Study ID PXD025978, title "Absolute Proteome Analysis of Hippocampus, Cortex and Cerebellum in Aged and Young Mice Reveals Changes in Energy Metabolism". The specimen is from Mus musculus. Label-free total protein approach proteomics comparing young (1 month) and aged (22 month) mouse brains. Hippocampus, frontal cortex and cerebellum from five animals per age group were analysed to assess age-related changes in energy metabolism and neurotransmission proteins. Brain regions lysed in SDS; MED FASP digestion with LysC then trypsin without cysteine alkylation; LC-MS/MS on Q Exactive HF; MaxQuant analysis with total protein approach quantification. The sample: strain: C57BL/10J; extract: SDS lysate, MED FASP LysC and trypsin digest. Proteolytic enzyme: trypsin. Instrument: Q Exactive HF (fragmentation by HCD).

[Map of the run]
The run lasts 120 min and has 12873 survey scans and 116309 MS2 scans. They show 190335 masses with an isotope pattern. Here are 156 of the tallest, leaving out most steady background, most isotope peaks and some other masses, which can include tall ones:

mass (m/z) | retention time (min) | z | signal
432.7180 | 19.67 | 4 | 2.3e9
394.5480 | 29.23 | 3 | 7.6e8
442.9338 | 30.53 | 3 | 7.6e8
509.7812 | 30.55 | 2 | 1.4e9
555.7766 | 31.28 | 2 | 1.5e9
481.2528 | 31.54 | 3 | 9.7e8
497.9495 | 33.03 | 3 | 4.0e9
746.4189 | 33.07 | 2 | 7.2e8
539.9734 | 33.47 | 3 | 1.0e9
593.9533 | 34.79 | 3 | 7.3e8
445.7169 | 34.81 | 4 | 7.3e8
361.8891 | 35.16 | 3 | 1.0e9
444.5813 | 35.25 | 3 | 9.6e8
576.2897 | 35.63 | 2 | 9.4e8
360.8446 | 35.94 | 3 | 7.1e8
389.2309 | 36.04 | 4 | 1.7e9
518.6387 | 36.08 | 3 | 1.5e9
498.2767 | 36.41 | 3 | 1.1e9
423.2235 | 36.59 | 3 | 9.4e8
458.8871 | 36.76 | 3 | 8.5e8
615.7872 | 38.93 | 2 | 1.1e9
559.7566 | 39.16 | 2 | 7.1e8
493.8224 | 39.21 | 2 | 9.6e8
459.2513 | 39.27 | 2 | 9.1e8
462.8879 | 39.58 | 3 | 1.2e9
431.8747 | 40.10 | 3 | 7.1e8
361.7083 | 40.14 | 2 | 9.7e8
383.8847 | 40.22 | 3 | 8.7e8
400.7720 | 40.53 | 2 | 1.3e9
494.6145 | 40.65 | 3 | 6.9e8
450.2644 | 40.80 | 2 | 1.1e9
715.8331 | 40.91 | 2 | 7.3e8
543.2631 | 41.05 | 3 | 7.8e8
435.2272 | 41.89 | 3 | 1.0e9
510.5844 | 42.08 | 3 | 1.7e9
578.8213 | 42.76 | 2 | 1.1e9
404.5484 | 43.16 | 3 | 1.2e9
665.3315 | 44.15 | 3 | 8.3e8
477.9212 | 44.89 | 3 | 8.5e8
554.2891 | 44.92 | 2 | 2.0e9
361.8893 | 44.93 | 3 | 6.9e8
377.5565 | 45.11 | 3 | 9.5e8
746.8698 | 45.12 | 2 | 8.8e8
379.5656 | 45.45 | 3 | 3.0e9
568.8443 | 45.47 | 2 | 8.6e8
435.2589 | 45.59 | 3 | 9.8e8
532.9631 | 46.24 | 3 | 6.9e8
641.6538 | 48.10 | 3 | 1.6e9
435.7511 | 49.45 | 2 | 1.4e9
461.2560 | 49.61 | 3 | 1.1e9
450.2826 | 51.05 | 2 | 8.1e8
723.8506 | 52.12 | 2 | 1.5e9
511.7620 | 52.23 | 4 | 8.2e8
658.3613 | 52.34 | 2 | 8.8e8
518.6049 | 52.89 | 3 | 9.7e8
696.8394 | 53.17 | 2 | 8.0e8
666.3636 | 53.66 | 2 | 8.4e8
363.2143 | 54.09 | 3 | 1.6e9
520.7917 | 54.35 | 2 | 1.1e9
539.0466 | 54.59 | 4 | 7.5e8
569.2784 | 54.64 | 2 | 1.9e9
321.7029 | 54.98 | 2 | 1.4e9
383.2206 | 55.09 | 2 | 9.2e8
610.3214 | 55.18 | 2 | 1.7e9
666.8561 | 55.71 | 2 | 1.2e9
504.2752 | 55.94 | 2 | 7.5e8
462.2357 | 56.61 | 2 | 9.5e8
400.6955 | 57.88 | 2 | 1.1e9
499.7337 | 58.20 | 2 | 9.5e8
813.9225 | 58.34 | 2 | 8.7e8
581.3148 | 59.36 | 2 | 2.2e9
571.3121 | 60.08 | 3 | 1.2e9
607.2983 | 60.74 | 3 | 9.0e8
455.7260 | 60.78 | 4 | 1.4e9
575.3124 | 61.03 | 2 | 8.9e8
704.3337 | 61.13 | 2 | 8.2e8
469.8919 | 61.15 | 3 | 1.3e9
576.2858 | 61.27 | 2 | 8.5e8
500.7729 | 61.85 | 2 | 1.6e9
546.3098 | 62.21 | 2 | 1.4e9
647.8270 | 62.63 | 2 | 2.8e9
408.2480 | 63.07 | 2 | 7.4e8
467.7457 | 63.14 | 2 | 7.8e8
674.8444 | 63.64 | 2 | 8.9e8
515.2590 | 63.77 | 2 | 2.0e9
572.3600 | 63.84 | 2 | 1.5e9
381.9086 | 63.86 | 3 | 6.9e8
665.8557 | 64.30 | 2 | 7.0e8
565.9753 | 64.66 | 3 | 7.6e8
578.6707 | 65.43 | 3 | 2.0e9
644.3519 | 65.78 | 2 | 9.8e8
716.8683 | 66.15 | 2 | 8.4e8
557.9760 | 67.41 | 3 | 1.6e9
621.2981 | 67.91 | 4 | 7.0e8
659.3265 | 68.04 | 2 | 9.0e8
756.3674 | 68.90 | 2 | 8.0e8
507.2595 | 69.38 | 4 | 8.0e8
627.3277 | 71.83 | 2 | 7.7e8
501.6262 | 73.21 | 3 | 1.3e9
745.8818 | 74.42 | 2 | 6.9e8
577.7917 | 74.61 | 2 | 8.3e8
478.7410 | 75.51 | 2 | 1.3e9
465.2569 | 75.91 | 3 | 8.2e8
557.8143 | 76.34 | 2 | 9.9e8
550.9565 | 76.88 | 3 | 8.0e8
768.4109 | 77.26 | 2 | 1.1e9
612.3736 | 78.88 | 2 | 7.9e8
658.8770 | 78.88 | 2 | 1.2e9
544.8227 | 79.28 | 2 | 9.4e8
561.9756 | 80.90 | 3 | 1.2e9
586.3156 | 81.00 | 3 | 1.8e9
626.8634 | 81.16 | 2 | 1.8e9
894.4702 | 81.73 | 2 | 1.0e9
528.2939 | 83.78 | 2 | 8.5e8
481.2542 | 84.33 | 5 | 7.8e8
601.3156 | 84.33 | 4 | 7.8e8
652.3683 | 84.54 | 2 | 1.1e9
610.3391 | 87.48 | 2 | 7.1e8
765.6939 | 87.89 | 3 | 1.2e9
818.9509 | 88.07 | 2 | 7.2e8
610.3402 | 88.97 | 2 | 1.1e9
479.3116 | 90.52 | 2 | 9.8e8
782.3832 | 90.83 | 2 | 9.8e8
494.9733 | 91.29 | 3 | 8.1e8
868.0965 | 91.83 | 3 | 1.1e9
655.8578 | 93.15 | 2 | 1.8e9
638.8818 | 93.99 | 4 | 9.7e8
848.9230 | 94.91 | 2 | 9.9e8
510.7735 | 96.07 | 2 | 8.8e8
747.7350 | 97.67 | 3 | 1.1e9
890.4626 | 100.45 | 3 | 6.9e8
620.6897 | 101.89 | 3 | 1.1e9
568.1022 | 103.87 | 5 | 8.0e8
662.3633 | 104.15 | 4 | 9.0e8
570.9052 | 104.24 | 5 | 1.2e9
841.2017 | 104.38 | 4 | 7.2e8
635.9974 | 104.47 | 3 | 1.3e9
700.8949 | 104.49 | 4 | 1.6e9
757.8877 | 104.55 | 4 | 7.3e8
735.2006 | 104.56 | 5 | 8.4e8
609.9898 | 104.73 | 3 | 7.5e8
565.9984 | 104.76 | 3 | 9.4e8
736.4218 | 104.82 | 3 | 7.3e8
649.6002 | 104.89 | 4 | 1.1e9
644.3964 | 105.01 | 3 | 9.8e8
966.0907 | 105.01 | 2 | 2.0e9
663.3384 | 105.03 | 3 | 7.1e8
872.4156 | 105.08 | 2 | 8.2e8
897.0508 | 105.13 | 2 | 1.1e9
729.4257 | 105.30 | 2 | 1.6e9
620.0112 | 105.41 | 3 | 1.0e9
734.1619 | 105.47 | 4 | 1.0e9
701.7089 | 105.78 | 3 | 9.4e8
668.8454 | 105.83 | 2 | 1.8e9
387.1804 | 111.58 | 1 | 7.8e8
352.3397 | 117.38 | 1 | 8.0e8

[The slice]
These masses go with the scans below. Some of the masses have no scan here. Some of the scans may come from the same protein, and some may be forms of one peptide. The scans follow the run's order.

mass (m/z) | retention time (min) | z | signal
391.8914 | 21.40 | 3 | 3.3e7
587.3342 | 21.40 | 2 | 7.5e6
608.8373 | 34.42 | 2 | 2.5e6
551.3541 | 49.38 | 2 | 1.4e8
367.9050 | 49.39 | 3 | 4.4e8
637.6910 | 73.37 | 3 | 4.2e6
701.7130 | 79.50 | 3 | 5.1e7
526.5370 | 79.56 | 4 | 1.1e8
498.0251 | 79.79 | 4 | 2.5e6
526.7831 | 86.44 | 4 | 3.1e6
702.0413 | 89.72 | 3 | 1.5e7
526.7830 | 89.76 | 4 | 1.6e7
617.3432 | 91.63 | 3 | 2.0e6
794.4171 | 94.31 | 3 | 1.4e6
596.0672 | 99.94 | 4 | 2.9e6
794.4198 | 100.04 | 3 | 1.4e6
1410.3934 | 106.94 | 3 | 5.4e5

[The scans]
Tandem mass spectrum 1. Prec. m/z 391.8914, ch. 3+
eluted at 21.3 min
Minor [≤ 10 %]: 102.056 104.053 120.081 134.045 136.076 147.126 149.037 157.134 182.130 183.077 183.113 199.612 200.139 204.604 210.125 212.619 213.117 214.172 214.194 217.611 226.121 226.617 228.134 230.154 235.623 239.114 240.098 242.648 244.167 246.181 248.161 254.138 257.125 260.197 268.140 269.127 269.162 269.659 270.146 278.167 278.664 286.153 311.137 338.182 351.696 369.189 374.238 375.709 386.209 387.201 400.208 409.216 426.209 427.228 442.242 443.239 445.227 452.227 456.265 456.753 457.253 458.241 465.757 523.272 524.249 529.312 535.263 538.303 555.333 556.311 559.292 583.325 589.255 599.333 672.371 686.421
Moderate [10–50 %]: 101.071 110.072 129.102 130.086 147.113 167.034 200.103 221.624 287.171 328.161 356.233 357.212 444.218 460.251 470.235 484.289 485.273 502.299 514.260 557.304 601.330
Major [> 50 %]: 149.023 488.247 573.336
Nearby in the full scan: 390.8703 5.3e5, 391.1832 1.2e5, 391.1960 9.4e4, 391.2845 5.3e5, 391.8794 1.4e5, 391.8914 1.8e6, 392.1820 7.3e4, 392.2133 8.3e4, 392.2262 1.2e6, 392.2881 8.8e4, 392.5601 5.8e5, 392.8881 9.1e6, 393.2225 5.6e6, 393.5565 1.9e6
Peptide call: ERTTIAQQVK 99%
Source protein: Vesicle-fusing ATPase (Nsf, P46460)
Assignments: Imm-Q = 101.071, a1 = 102.056, y1-H2O = 129.102, y1-NH3 = 130.086, y1 = 147.113, int AQ = 200.103, int QV-CO = 200.139, int QV = 228.134, b4-H2O^2 = 235.623, y2 = 246.181, int QQ = 257.125, b2-H2O = 268.140, b2-NH3 = 269.127, b2 = 286.153, y5^2 = 287.171, int AQQ = 328.161, y3-H2O = 356.233, y3-NH3 = 357.212, b3-H2O = 369.189, y3 = 374.238, b3 = 387.201, int AQQV = 427.228, a4 = 460.251, b4-H2O = 470.235, y4-H2O = 484.289, y4-NH3 = 485.273, b4 = 488.247, y4 = 502.299, y5-NH3 = 556.311, y5 = 573.336, b5-H2O = 583.325, b5 = 601.330, b6 = 672.371, y6 = 686.421

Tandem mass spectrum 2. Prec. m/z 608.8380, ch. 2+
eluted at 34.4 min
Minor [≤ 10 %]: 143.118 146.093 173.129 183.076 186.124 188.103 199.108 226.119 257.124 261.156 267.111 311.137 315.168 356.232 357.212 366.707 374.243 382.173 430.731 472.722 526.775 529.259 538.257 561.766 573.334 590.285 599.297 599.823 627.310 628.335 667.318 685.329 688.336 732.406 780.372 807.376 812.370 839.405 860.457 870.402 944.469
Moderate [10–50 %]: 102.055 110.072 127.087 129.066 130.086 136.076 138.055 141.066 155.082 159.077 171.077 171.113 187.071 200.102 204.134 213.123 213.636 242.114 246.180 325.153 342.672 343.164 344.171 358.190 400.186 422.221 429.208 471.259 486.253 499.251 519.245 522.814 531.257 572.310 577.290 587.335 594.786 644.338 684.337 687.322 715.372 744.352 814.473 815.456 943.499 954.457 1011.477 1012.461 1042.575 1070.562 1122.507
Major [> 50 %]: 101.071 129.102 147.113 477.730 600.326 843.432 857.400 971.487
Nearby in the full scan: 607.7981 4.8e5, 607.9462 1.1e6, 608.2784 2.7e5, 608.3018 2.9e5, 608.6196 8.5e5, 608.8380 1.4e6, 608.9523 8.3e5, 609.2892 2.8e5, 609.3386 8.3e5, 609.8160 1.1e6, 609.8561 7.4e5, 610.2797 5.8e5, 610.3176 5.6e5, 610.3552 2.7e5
Against scan 1, the neutral mass is about 43.01 Da heavier. Shared peaks include that scan's y1, y2, y3 and y5. Moved by the same mass: scan 1's b4 to 531.257, b5 to 644.338, b6 to 715.372.
Peptide call: (carb)-ERTTIAQQVK 65%
Source protein: Vesicle-fusing ATPase (Nsf, P46460), if the peptide is right
Assignments: Imm-Q = 101.071, Imm-E = 102.055, y1-H2O = 129.102, y1-NH3 = 130.086, y1 = 147.113, y2 = 246.180, y3-H2O = 356.232, y3-NH3 = 357.212, b6^2 = 358.190, y3 = 374.243, b7^2 = 422.221, b8-NH3^2 = 477.730, b8^2 = 486.253, y9^2 = 522.814, b9-H2O^2 = 526.775, b4 = 531.257, y5 = 573.334, precursor-H2O^2 = 599.823, precursor-NH3^2 = 600.326, b5-NH3 = 627.310, b5 = 644.338, b6 = 715.372, b7 = 843.432, a8 = 943.499, b8-NH3 = 954.457, b8 = 971.487, b9 = 1070.562

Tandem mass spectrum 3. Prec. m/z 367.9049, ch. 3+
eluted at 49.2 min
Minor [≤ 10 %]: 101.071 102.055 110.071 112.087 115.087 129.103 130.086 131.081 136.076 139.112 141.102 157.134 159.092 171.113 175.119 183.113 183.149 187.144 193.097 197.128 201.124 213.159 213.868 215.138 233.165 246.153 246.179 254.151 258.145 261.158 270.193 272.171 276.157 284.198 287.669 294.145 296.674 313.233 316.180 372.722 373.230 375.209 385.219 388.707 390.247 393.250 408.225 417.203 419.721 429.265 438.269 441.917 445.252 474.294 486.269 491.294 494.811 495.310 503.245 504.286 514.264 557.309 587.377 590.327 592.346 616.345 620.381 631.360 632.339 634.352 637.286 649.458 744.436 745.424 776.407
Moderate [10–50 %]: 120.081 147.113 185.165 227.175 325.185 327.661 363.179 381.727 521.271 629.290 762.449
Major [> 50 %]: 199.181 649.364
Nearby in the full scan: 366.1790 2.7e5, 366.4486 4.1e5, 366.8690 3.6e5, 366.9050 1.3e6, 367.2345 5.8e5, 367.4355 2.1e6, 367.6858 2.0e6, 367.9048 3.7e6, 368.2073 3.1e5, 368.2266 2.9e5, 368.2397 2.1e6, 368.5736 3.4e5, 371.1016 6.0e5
Peptide call: LLIIGTTSRK 99%
Source protein: Vesicle-fusing ATPase (Nsf, P46460)
Assignments: Imm-R-NH3 = 112.087, y1-H2O = 129.103, y1-NH3 = 130.086, y1 = 147.113, int IG = 171.113, a2 = 199.181, b2 = 227.175, y4^2 = 246.153, int IIG = 284.198, y5-H2O^2 = 287.669, y5^2 = 296.674, y6-H2O^2 = 316.180, y6^2 = 325.185, y7-H2O^2 = 372.722, y7^2 = 381.727, y3 = 390.247, y8-H2O^2 = 429.265, y8^2 = 438.269, y4 = 491.294, y9^2 = 494.811, y9^2 iso1 = 495.310, y5 = 592.346, y6-NH3 = 632.339, y6 = 649.364, y7-H2O = 744.436, y7-NH3 = 745.424, y7 = 762.449

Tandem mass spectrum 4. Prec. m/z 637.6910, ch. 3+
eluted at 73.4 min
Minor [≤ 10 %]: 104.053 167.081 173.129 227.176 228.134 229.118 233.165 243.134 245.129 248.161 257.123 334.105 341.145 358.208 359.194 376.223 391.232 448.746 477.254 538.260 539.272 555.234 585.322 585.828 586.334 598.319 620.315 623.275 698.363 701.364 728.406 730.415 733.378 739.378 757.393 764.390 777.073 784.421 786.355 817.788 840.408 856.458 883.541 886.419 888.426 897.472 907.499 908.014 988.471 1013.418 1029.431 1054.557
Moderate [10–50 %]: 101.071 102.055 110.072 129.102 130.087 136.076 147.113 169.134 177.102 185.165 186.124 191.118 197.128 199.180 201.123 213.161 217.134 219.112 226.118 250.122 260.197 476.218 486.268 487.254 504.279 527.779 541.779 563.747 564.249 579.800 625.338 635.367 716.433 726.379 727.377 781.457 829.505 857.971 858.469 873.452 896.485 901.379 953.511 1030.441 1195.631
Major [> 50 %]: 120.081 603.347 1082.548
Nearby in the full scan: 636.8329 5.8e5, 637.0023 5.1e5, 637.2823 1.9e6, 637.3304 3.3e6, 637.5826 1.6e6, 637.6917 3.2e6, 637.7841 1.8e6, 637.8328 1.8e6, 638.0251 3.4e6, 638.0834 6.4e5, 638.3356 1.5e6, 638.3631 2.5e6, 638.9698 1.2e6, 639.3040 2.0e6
Peptide call: PVTRVLDDGELLVQQTK 99%
Source protein: Vesicle-fusing ATPase (Nsf, P46460)
Assignments: Imm-Q = 101.071, Imm-E = 102.055, y1-H2O = 129.102, y1-NH3 = 130.087, y1 = 147.113, a2 = 169.134, b2 = 197.128, y2 = 248.161, y3-H2O = 358.208, y3-NH3 = 359.194, y3 = 376.223, b7^2 = 391.232, b8^2 = 448.746, b9^2 = 477.254, y4-H2O = 486.268, y4-NH3 = 487.254, y4 = 504.279, b10^2 = 541.779, b11^2 = 598.319, y5 = 603.347, y6 = 716.433, b7 = 781.457, y15^2 = 857.971, y15^2 iso1 = 858.469, b8 = 896.485, y16^2 = 907.499, b9 = 953.511, a10 = 1054.557, b10 = 1082.548, b11 = 1195.631

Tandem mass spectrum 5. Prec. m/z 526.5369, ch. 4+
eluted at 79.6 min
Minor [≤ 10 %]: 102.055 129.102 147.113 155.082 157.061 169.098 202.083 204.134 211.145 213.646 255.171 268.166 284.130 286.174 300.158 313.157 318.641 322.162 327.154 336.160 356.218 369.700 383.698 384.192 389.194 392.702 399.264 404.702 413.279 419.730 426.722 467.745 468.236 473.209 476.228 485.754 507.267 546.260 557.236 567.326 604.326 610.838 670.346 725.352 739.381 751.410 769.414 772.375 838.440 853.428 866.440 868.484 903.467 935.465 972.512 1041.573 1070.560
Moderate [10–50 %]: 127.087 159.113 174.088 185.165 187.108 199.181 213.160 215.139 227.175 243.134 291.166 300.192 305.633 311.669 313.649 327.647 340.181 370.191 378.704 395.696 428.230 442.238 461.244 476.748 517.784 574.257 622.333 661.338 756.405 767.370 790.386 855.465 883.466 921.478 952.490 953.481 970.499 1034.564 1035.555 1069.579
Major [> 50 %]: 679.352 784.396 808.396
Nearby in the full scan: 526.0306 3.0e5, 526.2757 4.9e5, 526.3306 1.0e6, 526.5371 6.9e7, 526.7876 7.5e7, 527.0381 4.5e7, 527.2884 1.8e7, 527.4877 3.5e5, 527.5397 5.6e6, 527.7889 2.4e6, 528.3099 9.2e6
Peptide call: NSDRTPLVSVLLEGPPHSGK 99%
Source protein: Vesicle-fusing ATPase (Nsf, P46460)
Assignments: Imm-E = 102.055, int GP-CO = 127.087, y1-H2O = 129.102, y1 = 147.113, int GP = 155.082, a2 = 174.088, int LV-CO = 185.165, y2-NH3 = 187.108, int LL-CO = 199.181, b2 = 202.083, y2 = 204.134, int PL = 211.145, int LV = 213.160, int LE-CO = 215.139, int LL = 227.175, int LE = 243.134, int VSV-H2O = 268.166, int VSV = 286.174, y3 = 291.166, int LEG = 300.158, int LVS = 300.192, y6^2 = 311.669, b6-H2O^2 = 327.154, b6-NH3^2 = 327.647, b6^2 = 336.160, y7^2 = 340.181, int LLE = 356.218, b7-H2O^2 = 383.698, b7-NH3^2 = 384.192, int GPPH = 389.194, b7^2 = 392.702, y8-H2O^2 = 395.696, int LVSV = 399.264, y8^2 = 404.702, int SVLL = 413.279, y4 = 428.230, b8^2 = 442.238, y9^2 = 461.244, b4 = 473.209, int PPHSG = 476.228, b9-H2O^2 = 476.748, b9^2 = 485.754, y5-H2O = 507.267, y10^2 = 517.784, a5 = 546.260, b5-NH3 = 557.236, y11^2 = 567.326, b5 = 574.257, y6-H2O = 604.326, y12^2 = 610.838, y6 = 622.333, y7-H2O = 661.338, y7 = 679.352, a7 = 756.405, b7-NH3 = 767.370, b7 = 784.396, y8-H2O = 790.386, y8 = 808.396, a8 = 855.465, b8-NH3 = 866.440, b8 = 883.466, y9-H2O = 903.467, y9 = 921.478, b9-H2O = 952.490, b9-NH3 = 953.481, b9 = 970.499, y10 = 1034.564, a10 = 1041.573, b10 = 1069.579

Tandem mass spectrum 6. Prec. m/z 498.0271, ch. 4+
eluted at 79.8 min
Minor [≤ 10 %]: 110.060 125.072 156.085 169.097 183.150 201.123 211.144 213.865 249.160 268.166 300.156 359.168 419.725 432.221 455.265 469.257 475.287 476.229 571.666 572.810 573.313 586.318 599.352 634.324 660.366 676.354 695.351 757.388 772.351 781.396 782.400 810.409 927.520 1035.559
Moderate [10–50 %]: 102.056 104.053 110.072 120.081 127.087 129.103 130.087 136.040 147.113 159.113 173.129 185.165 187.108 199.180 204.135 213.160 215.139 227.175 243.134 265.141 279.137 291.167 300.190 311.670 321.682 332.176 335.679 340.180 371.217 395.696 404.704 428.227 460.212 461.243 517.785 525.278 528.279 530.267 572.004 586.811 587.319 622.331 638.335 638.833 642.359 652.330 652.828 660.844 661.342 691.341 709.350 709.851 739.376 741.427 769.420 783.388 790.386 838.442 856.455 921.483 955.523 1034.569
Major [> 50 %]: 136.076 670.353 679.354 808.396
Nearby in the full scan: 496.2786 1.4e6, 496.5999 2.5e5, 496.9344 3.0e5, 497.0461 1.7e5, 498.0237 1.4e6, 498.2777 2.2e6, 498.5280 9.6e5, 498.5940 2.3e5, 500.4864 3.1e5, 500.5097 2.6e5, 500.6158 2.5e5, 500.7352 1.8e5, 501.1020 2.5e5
Compared with scan 5, the neutral mass is about 114.04 Da lighter. Shared peaks include that scan's y7, y7^2, y8, y8^2, y9, y9^2, y10 and y10^2. Moved by the same mass, divided by the ion's charge: scan 5's b4 to 359.168 (b3 here), b5 to 460.212 (b4 here), b6^2 to 279.137 (b5^2 here), b7 to 670.353 (b6 here), b7^2 to 335.679 (b6^2 here).
Peptide call: SDRTPLVSVLLEGPPHSGK 99%
Source protein: Vesicle-fusing ATPase (Nsf, P46460)
Assignments: Imm-E = 102.056, Imm-H = 110.072, y1-H2O = 129.103, y1-NH3 = 130.087, y1 = 147.113, int PL-CO = 183.150, int LV-CO = 185.165, y2-NH3 = 187.108, int LL-CO = 199.180, y2 = 204.135, int PL = 211.144, int LV = 213.160, int LE-CO = 215.139, int LL = 227.175, int LE = 243.134, b5^2 = 279.137, y3 = 291.167, int LEG = 300.156, int LVS = 300.190, y6^2 = 311.670, b6^2 = 335.679, y7^2 = 340.180, b3 = 359.168, y8-H2O^2 = 395.696, y8^2 = 404.704, b8-H2O^2 = 419.725, y4 = 428.227, a4 = 432.221, b4 = 460.212, y9^2 = 461.243, b9-H2O^2 = 469.257, int PPHSG = 476.229, y10^2 = 517.785, y5 = 525.278, y6 = 622.331, a6 = 642.359, y13^2 = 660.366, y7-H2O = 661.342, b6 = 670.353, y7 = 679.354, a7 = 741.427, b7 = 769.420, y8-H2O = 790.386, y8 = 808.396, b8-H2O = 838.442, b8 = 856.455, y9 = 921.483, b9 = 955.523, y10 = 1034.569

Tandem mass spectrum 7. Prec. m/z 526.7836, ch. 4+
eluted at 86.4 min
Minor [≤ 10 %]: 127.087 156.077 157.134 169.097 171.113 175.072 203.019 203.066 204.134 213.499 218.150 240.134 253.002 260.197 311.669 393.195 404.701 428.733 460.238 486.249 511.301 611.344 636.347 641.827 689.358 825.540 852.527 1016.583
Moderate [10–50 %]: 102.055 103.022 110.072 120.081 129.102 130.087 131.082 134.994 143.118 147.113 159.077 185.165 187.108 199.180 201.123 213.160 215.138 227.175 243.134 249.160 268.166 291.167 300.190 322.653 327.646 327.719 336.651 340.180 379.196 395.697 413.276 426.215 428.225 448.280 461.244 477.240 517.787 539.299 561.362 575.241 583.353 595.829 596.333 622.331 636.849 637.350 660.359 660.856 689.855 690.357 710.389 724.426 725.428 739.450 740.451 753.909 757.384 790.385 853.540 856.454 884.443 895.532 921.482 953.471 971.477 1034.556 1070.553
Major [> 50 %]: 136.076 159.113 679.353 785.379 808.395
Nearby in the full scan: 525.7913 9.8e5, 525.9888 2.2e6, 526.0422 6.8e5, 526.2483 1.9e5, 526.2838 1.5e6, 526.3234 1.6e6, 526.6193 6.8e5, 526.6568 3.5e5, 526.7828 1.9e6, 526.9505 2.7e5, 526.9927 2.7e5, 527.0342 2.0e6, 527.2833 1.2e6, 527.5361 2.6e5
Relative to scan 5, this peptide measures about 0.99 Da heavier. Recurring here: that scan's y7, y7^2, y8, y8^2, y9, y9^2, y10 and y10^2. Moved by the same mass, divided by the ion's charge: that scan's b2 to 203.066, b5 to 575.241, b6^2 to 336.651, b7 to 785.379, b7^2 to 393.195.
Peptide call: N(deam)SDRTPLVSVLLEGPPHSGK 90%
Source protein: Vesicle-fusing ATPase (Nsf, P46460)
Assignments: Imm-E = 102.055, Imm-H = 110.072, y1-H2O = 129.102, y1-NH3 = 130.087, y1 = 147.113, a2 = 175.072, int LV-CO = 185.165, y2-NH3 = 187.108, int LL-CO = 199.180, b2 = 203.066, y2 = 204.134, int LV = 213.160, int LE-CO = 215.138, int LL = 227.175, int LE = 243.134, y3 = 291.167, int LVS = 300.190, y6^2 = 311.669, b6-H2O^2 = 327.646, b6^2 = 336.651, y7^2 = 340.180, b7^2 = 393.195, y8-H2O^2 = 395.697, y8^2 = 404.701, int SVLL = 413.276, y4 = 428.225, y9^2 = 461.244, b9-H2O^2 = 477.240, b9^2 = 486.249, y10^2 = 517.787, b5 = 575.241, y6 = 622.331, y7 = 679.353, a7 = 757.384, b7 = 785.379, y8-H2O = 790.385, y8 = 808.395, a8 = 856.454, b8 = 884.443, y9 = 921.482, b9-H2O = 953.471, b9 = 971.477, y10 = 1034.556, b10 = 1070.553

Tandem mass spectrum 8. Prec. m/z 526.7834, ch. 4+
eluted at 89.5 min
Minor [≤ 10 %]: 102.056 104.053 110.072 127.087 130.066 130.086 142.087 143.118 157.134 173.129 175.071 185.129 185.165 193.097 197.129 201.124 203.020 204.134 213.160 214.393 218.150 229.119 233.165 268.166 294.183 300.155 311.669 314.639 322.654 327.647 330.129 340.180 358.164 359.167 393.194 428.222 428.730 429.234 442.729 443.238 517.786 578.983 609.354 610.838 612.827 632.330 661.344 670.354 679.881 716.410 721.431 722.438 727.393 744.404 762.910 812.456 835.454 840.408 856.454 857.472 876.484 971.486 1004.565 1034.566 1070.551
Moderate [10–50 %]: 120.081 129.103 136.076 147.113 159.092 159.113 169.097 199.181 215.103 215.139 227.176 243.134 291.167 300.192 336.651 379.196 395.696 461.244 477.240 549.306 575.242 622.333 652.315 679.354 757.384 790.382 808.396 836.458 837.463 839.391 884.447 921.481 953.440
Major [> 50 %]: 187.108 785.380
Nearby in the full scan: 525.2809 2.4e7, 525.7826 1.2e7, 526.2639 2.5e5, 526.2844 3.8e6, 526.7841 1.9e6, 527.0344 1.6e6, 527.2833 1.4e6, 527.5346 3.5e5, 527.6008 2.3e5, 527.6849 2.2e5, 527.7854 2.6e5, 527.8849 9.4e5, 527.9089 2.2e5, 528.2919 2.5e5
The same precursor as scan 7, but 3 min later. Shared peaks include scan 7's y6^2, y7, y7^2, y8, y9, y9^2, y10 and y10^2.
Peptide call: N(deam)SDRTPLVSVLLEGPPHSGK 95%
Source protein: Vesicle-fusing ATPase (Nsf, P46460)
Assignments: Imm-E = 102.056, Imm-H = 110.072, y1-H2O = 129.103, y1-NH3 = 130.086, y1 = 147.113, a2 = 175.071, int LV-CO = 185.165, y2-NH3 = 187.108, int LL-CO = 199.181, y2 = 204.134, int LV = 213.160, int LE-CO = 215.139, int LL = 227.176, int LE = 243.134, y3 = 291.167, int LEG = 300.155, int LVS = 300.192, y6^2 = 311.669, b6-H2O^2 = 327.647, b6^2 = 336.651, y7^2 = 340.180, int SDR = 359.167, b7^2 = 393.194, y8-H2O^2 = 395.696, y4 = 428.222, b8^2 = 442.729, y9^2 = 461.244, b9-H2O^2 = 477.240, y10^2 = 517.786, b5 = 575.242, y12^2 = 610.838, y6 = 622.333, y7-H2O = 661.344, y7 = 679.354, a7 = 757.384, b7 = 785.380, y8-H2O = 790.382, y8 = 808.396, a8 = 856.454, b8 = 884.447, y9 = 921.481, b9 = 971.486, y10 = 1034.566, b10 = 1070.551

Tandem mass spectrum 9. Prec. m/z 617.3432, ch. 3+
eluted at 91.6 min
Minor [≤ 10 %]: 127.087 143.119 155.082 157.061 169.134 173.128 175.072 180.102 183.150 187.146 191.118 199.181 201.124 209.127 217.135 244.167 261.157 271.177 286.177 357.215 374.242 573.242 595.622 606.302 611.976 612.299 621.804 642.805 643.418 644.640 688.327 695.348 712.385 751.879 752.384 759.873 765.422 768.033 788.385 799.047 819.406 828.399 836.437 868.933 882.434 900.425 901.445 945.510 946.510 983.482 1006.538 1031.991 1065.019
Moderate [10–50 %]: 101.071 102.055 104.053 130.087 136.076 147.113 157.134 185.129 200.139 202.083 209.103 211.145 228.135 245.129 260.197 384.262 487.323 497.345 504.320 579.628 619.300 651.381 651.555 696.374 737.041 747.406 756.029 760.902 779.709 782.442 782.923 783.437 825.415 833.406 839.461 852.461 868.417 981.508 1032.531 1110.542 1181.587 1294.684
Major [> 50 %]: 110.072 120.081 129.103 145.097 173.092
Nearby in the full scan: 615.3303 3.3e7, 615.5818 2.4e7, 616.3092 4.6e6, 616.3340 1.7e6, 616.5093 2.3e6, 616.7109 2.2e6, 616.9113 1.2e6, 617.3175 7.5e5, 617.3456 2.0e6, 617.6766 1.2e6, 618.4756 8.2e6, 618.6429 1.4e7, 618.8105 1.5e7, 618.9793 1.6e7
Peptide call: TALAAKIAEESNFPFIK 99%
Source protein: Vesicle-fusing ATPase (Nsf, P46460)
Assignments: Imm-E = 102.055, Imm-F = 120.081, y1-H2O = 129.103, y1-NH3 = 130.087, a2 = 145.097, y1 = 147.113, b2-H2O = 155.082, b2 = 173.092, y2 = 260.197, int AAK = 271.177, b3 = 286.177, b4 = 357.215, int LAAK = 384.262, y4 = 504.320, y5 = 651.381, y13^2 = 747.406, y6 = 765.422, y14^2 = 782.923, y15^2 = 839.461, y7 = 852.461, y8 = 981.508, y9 = 1110.542, y10 = 1181.587, y11 = 1294.684

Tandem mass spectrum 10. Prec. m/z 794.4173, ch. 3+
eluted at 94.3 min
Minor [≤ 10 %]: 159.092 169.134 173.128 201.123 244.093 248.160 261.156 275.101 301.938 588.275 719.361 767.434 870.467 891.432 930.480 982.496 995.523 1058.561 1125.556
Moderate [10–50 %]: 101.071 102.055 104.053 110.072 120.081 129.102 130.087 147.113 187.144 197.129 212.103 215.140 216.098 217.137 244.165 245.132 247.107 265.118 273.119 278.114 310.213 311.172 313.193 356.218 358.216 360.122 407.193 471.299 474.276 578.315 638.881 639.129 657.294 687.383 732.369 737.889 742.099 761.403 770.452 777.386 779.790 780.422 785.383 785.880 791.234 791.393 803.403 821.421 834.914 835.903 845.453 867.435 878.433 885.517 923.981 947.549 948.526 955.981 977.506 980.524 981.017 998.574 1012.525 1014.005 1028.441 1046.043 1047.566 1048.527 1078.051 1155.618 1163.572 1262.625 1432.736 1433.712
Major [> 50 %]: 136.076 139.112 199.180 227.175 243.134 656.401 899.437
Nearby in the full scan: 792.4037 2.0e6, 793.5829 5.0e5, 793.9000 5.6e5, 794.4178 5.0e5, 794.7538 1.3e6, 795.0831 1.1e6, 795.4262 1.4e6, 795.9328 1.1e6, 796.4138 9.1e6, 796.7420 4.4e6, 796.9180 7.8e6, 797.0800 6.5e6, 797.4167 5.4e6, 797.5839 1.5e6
Peptide call: LLMLIEM(ox)SLQMDPEYRVRK 80%; else LLMLIEMSLQM(ox)DPEYRVRK 5%
Source protein: Vesicle-fusing ATPase (Nsf, P46460)
Assignments, assuming the first: Imm-Q = 101.071, Imm-E = 102.055, Imm-M = 104.053, y1-H2O = 129.102, y1-NH3 = 130.087, Imm-Y = 136.076, y1 = 147.113, a2 = 199.180, b2 = 227.175, int LIE = 356.218, b3 = 358.216, b4 = 471.299, y7^2 = 474.276, y12^2 = 761.403, y13^2 = 834.914, y14-CH4SO^2 = 867.435, y14^2 = 899.437, y15-CH4SO^2 = 923.981, y7 = 947.549, y15^2 = 955.981, y16-CH4SO^2 = 980.524, y16-CH4SO^2 iso1 = 981.017, y16^2 = 1012.525, y17-CH4SO^2 = 1046.043, y17^2 = 1078.051

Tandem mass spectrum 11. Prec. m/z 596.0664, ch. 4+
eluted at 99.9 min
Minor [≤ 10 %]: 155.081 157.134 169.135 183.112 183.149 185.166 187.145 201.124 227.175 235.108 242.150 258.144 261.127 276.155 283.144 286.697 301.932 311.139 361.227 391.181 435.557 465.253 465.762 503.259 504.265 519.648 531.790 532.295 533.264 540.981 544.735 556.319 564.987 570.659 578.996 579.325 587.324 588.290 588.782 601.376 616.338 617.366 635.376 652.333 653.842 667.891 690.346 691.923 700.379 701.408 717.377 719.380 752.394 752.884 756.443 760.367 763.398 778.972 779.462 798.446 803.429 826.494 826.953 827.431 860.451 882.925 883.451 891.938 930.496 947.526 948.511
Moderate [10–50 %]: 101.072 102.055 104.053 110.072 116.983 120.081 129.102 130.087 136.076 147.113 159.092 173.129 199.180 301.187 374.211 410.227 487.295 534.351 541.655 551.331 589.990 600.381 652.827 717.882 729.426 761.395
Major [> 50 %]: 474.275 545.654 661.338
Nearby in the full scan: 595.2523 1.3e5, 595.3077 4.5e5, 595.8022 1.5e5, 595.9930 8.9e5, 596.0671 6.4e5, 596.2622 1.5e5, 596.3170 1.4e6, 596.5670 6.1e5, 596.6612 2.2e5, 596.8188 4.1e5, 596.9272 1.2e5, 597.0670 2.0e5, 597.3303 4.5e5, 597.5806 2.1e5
Peptide call: LLM(ox)LIEMSLQMDPEYRVRK 99%
Source protein: Vesicle-fusing ATPase (Nsf, P46460)
Assignments: Imm-Q = 101.072, Imm-E = 102.055, Imm-M = 104.053, y1-H2O = 129.102, y1-NH3 = 130.087, Imm-Y = 136.076, y1 = 147.113, int SL-CO = 173.129, int SL-H2O = 183.112, a2 = 199.180, int SL = 201.124, b2 = 227.175, int LQ = 242.150, int LM(ox) = 261.127, y5^2 = 361.227, b3 = 374.211, y7-NH3^2 = 465.762, y7^2 = 474.275, b4 = 487.295, y8^2 = 531.790, y8^2 iso1 = 532.295, b5 = 600.381, y10-H2O^2 = 652.333, y10-NH3^2 = 652.827, y10^2 = 661.338, y11^2 = 717.882, b6 = 729.426, y12-H2O^2 = 752.394, y12-NH3^2 = 752.884, y12^2 = 761.395, y14-NH3^2 = 882.925
Probable co-eluting peptide: MFSEADACELWIDEK, 3+, precursor 596.26. Ions: y2 = 276.155, y3 = 391.181, y4 = 504.265, y5 = 690.346, y6 = 803.429

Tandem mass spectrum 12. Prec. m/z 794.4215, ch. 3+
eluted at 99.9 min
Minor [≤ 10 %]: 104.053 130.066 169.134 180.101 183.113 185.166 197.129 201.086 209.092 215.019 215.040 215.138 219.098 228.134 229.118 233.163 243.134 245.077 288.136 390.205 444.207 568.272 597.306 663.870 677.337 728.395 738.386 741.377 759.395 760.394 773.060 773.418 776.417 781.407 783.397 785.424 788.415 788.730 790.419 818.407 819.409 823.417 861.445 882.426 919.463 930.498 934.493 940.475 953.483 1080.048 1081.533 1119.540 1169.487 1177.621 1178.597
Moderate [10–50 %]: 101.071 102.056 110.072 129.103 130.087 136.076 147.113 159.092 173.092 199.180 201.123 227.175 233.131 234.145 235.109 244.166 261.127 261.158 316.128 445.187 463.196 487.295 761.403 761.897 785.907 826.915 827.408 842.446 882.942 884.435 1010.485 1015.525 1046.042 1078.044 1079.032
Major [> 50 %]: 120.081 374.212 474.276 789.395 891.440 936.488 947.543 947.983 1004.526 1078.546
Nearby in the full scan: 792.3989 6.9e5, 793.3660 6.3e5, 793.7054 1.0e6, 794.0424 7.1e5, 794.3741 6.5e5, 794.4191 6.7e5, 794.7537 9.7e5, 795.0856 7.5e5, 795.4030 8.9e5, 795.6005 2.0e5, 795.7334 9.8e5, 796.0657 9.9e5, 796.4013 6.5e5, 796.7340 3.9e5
Same neutral mass as scan 11, in a different charge state and at about the same time. Recurring here: scan 11's b2, b3, b4, y1, y7^2 and y12^2.
Peptide call: LLM(ox)LIEMSLQMDPEYRVRK 99%
Source protein: Vesicle-fusing ATPase (Nsf, P46460)
Assignments: Imm-Q = 101.071, Imm-E = 102.056, Imm-M = 104.053, y1-H2O = 129.103, y1-NH3 = 130.087, Imm-Y = 136.076, y1 = 147.113, a2 = 199.180, b2 = 227.175, b3 = 374.212, y7^2 = 474.276, b4 = 487.295, y9^2 = 597.306, y12^2 = 761.403, precursor-H2O^3 = 788.415, y13-NH3^2 = 818.407, y13^2 = 826.915, b7-H2O = 842.446, y14-H2O^2 = 882.426, y14^2 = 891.440, y7 = 947.543, y15^2 = 947.983, y16^2 = 1004.526, y17-CH4SO^2 = 1046.042, y17^2 = 1078.044, y17^2 iso1 = 1078.546

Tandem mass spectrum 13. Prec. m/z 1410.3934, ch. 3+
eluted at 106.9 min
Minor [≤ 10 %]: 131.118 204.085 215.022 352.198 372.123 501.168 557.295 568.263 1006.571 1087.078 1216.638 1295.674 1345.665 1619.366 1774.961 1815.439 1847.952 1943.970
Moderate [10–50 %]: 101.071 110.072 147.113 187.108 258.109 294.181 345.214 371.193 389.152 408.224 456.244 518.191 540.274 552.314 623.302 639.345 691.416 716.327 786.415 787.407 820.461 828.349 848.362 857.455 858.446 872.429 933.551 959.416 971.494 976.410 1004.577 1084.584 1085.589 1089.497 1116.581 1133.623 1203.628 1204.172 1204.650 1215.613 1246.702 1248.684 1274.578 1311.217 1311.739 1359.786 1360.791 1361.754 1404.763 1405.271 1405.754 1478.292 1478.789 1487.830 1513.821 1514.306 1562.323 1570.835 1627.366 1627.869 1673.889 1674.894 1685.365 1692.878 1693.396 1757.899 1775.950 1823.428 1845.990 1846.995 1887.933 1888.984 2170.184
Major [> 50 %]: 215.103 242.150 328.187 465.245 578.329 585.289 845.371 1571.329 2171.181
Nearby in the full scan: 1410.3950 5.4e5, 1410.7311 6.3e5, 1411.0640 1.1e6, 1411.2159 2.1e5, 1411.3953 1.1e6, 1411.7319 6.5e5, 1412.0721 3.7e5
Peptide call: DVLQEMEMLNAFSTTIHVPNIATGEQLLEALELLGNFK 99%
Source protein: Vesicle-fusing ATPase (Nsf, P46460)
Assignments: Imm-Q = 101.071, Imm-H = 110.072, y1 = 147.113, a2 = 187.108, b2 = 215.103, int LQ = 242.150, int QE = 258.109, y2 = 294.181, b3 = 328.187, int TIH = 352.198, int LQE = 371.193, int QEM = 389.152, y3 = 408.224, b4 = 456.244, y4 = 465.245, int QEME = 518.191, a5 = 557.295, b5-NH3 = 568.263, y5 = 578.329, b5 = 585.289, y6 = 691.416, b6 = 716.327, y7 = 820.461, b7-NH3 = 828.349, b7 = 845.371, b8 = 976.410, y9 = 1004.577, y20^2 = 1085.589, b9 = 1089.497, y10-NH3 = 1116.581, y10 = 1133.623, y11 = 1246.702, b11 = 1274.578, y12 = 1359.786, y12 iso1 = 1360.791, y26^2 = 1404.763, y26^2 iso1 = 1405.271, y27^2 = 1478.292, y27^2 iso1 = 1478.789, y13 = 1487.830, y28^2 = 1513.821, y29-NH3^2 = 1562.323, y29^2 = 1570.835, y29^2 iso1 = 1571.329, y30^2 = 1627.366, y30^2 iso1 = 1627.869, y31^2 = 1692.878, y16 = 1774.961, y16 iso1 = 1775.950, y17 = 1845.990, y17 iso1 = 1846.995, y20 = 2170.184, y20 iso1 = 2171.181

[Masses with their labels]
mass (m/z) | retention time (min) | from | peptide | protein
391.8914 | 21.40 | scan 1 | ERTTIAQQVK | Nsf
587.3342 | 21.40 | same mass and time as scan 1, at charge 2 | ERTTIAQQVK | Nsf
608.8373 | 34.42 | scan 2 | (carb)-ERTTIAQQVK (uncertain) | Nsf, if the peptide is right
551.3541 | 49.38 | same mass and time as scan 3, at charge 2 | LLIIGTTSRK | Nsf
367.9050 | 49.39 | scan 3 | LLIIGTTSRK | Nsf
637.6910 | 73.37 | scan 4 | PVTRVLDDGELLVQQTK | Nsf
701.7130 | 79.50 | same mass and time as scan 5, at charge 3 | NSDRTPLVSVLLEGPPHSGK | Nsf
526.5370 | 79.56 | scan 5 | NSDRTPLVSVLLEGPPHSGK | Nsf
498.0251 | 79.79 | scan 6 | SDRTPLVSVLLEGPPHSGK | Nsf
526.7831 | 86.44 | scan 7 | N(deam)SDRTPLVSVLLEGPPHSGK | Nsf
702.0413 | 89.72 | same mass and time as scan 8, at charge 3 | N(deam)SDRTPLVSVLLEGPPHSGK | Nsf
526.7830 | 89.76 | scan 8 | N(deam)SDRTPLVSVLLEGPPHSGK | Nsf
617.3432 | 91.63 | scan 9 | TALAAKIAEESNFPFIK | Nsf
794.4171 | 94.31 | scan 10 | LLMLIEM(ox)SLQMDPEYRVRK (site uncertain) | Nsf
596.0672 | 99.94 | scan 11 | LLM(ox)LIEMSLQMDPEYRVRK | Nsf
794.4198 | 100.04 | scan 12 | LLM(ox)LIEMSLQMDPEYRVRK | Nsf
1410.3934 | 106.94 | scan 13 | DVLQEMEMLNAFSTTIHVPNIATGEQLLEALELLGNFK | Nsf

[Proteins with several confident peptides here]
- Scans 1, 3, 4, 5, 6, 7, 8, 9, 10, 11, 12 and 13: 8 peptides of Vesicle-fusing ATPase (Nsf, P46460). These scans cover residues 513-566, 640-687, 690-699 and 710-728 of its 744 residues. Scan 2 may belong here too.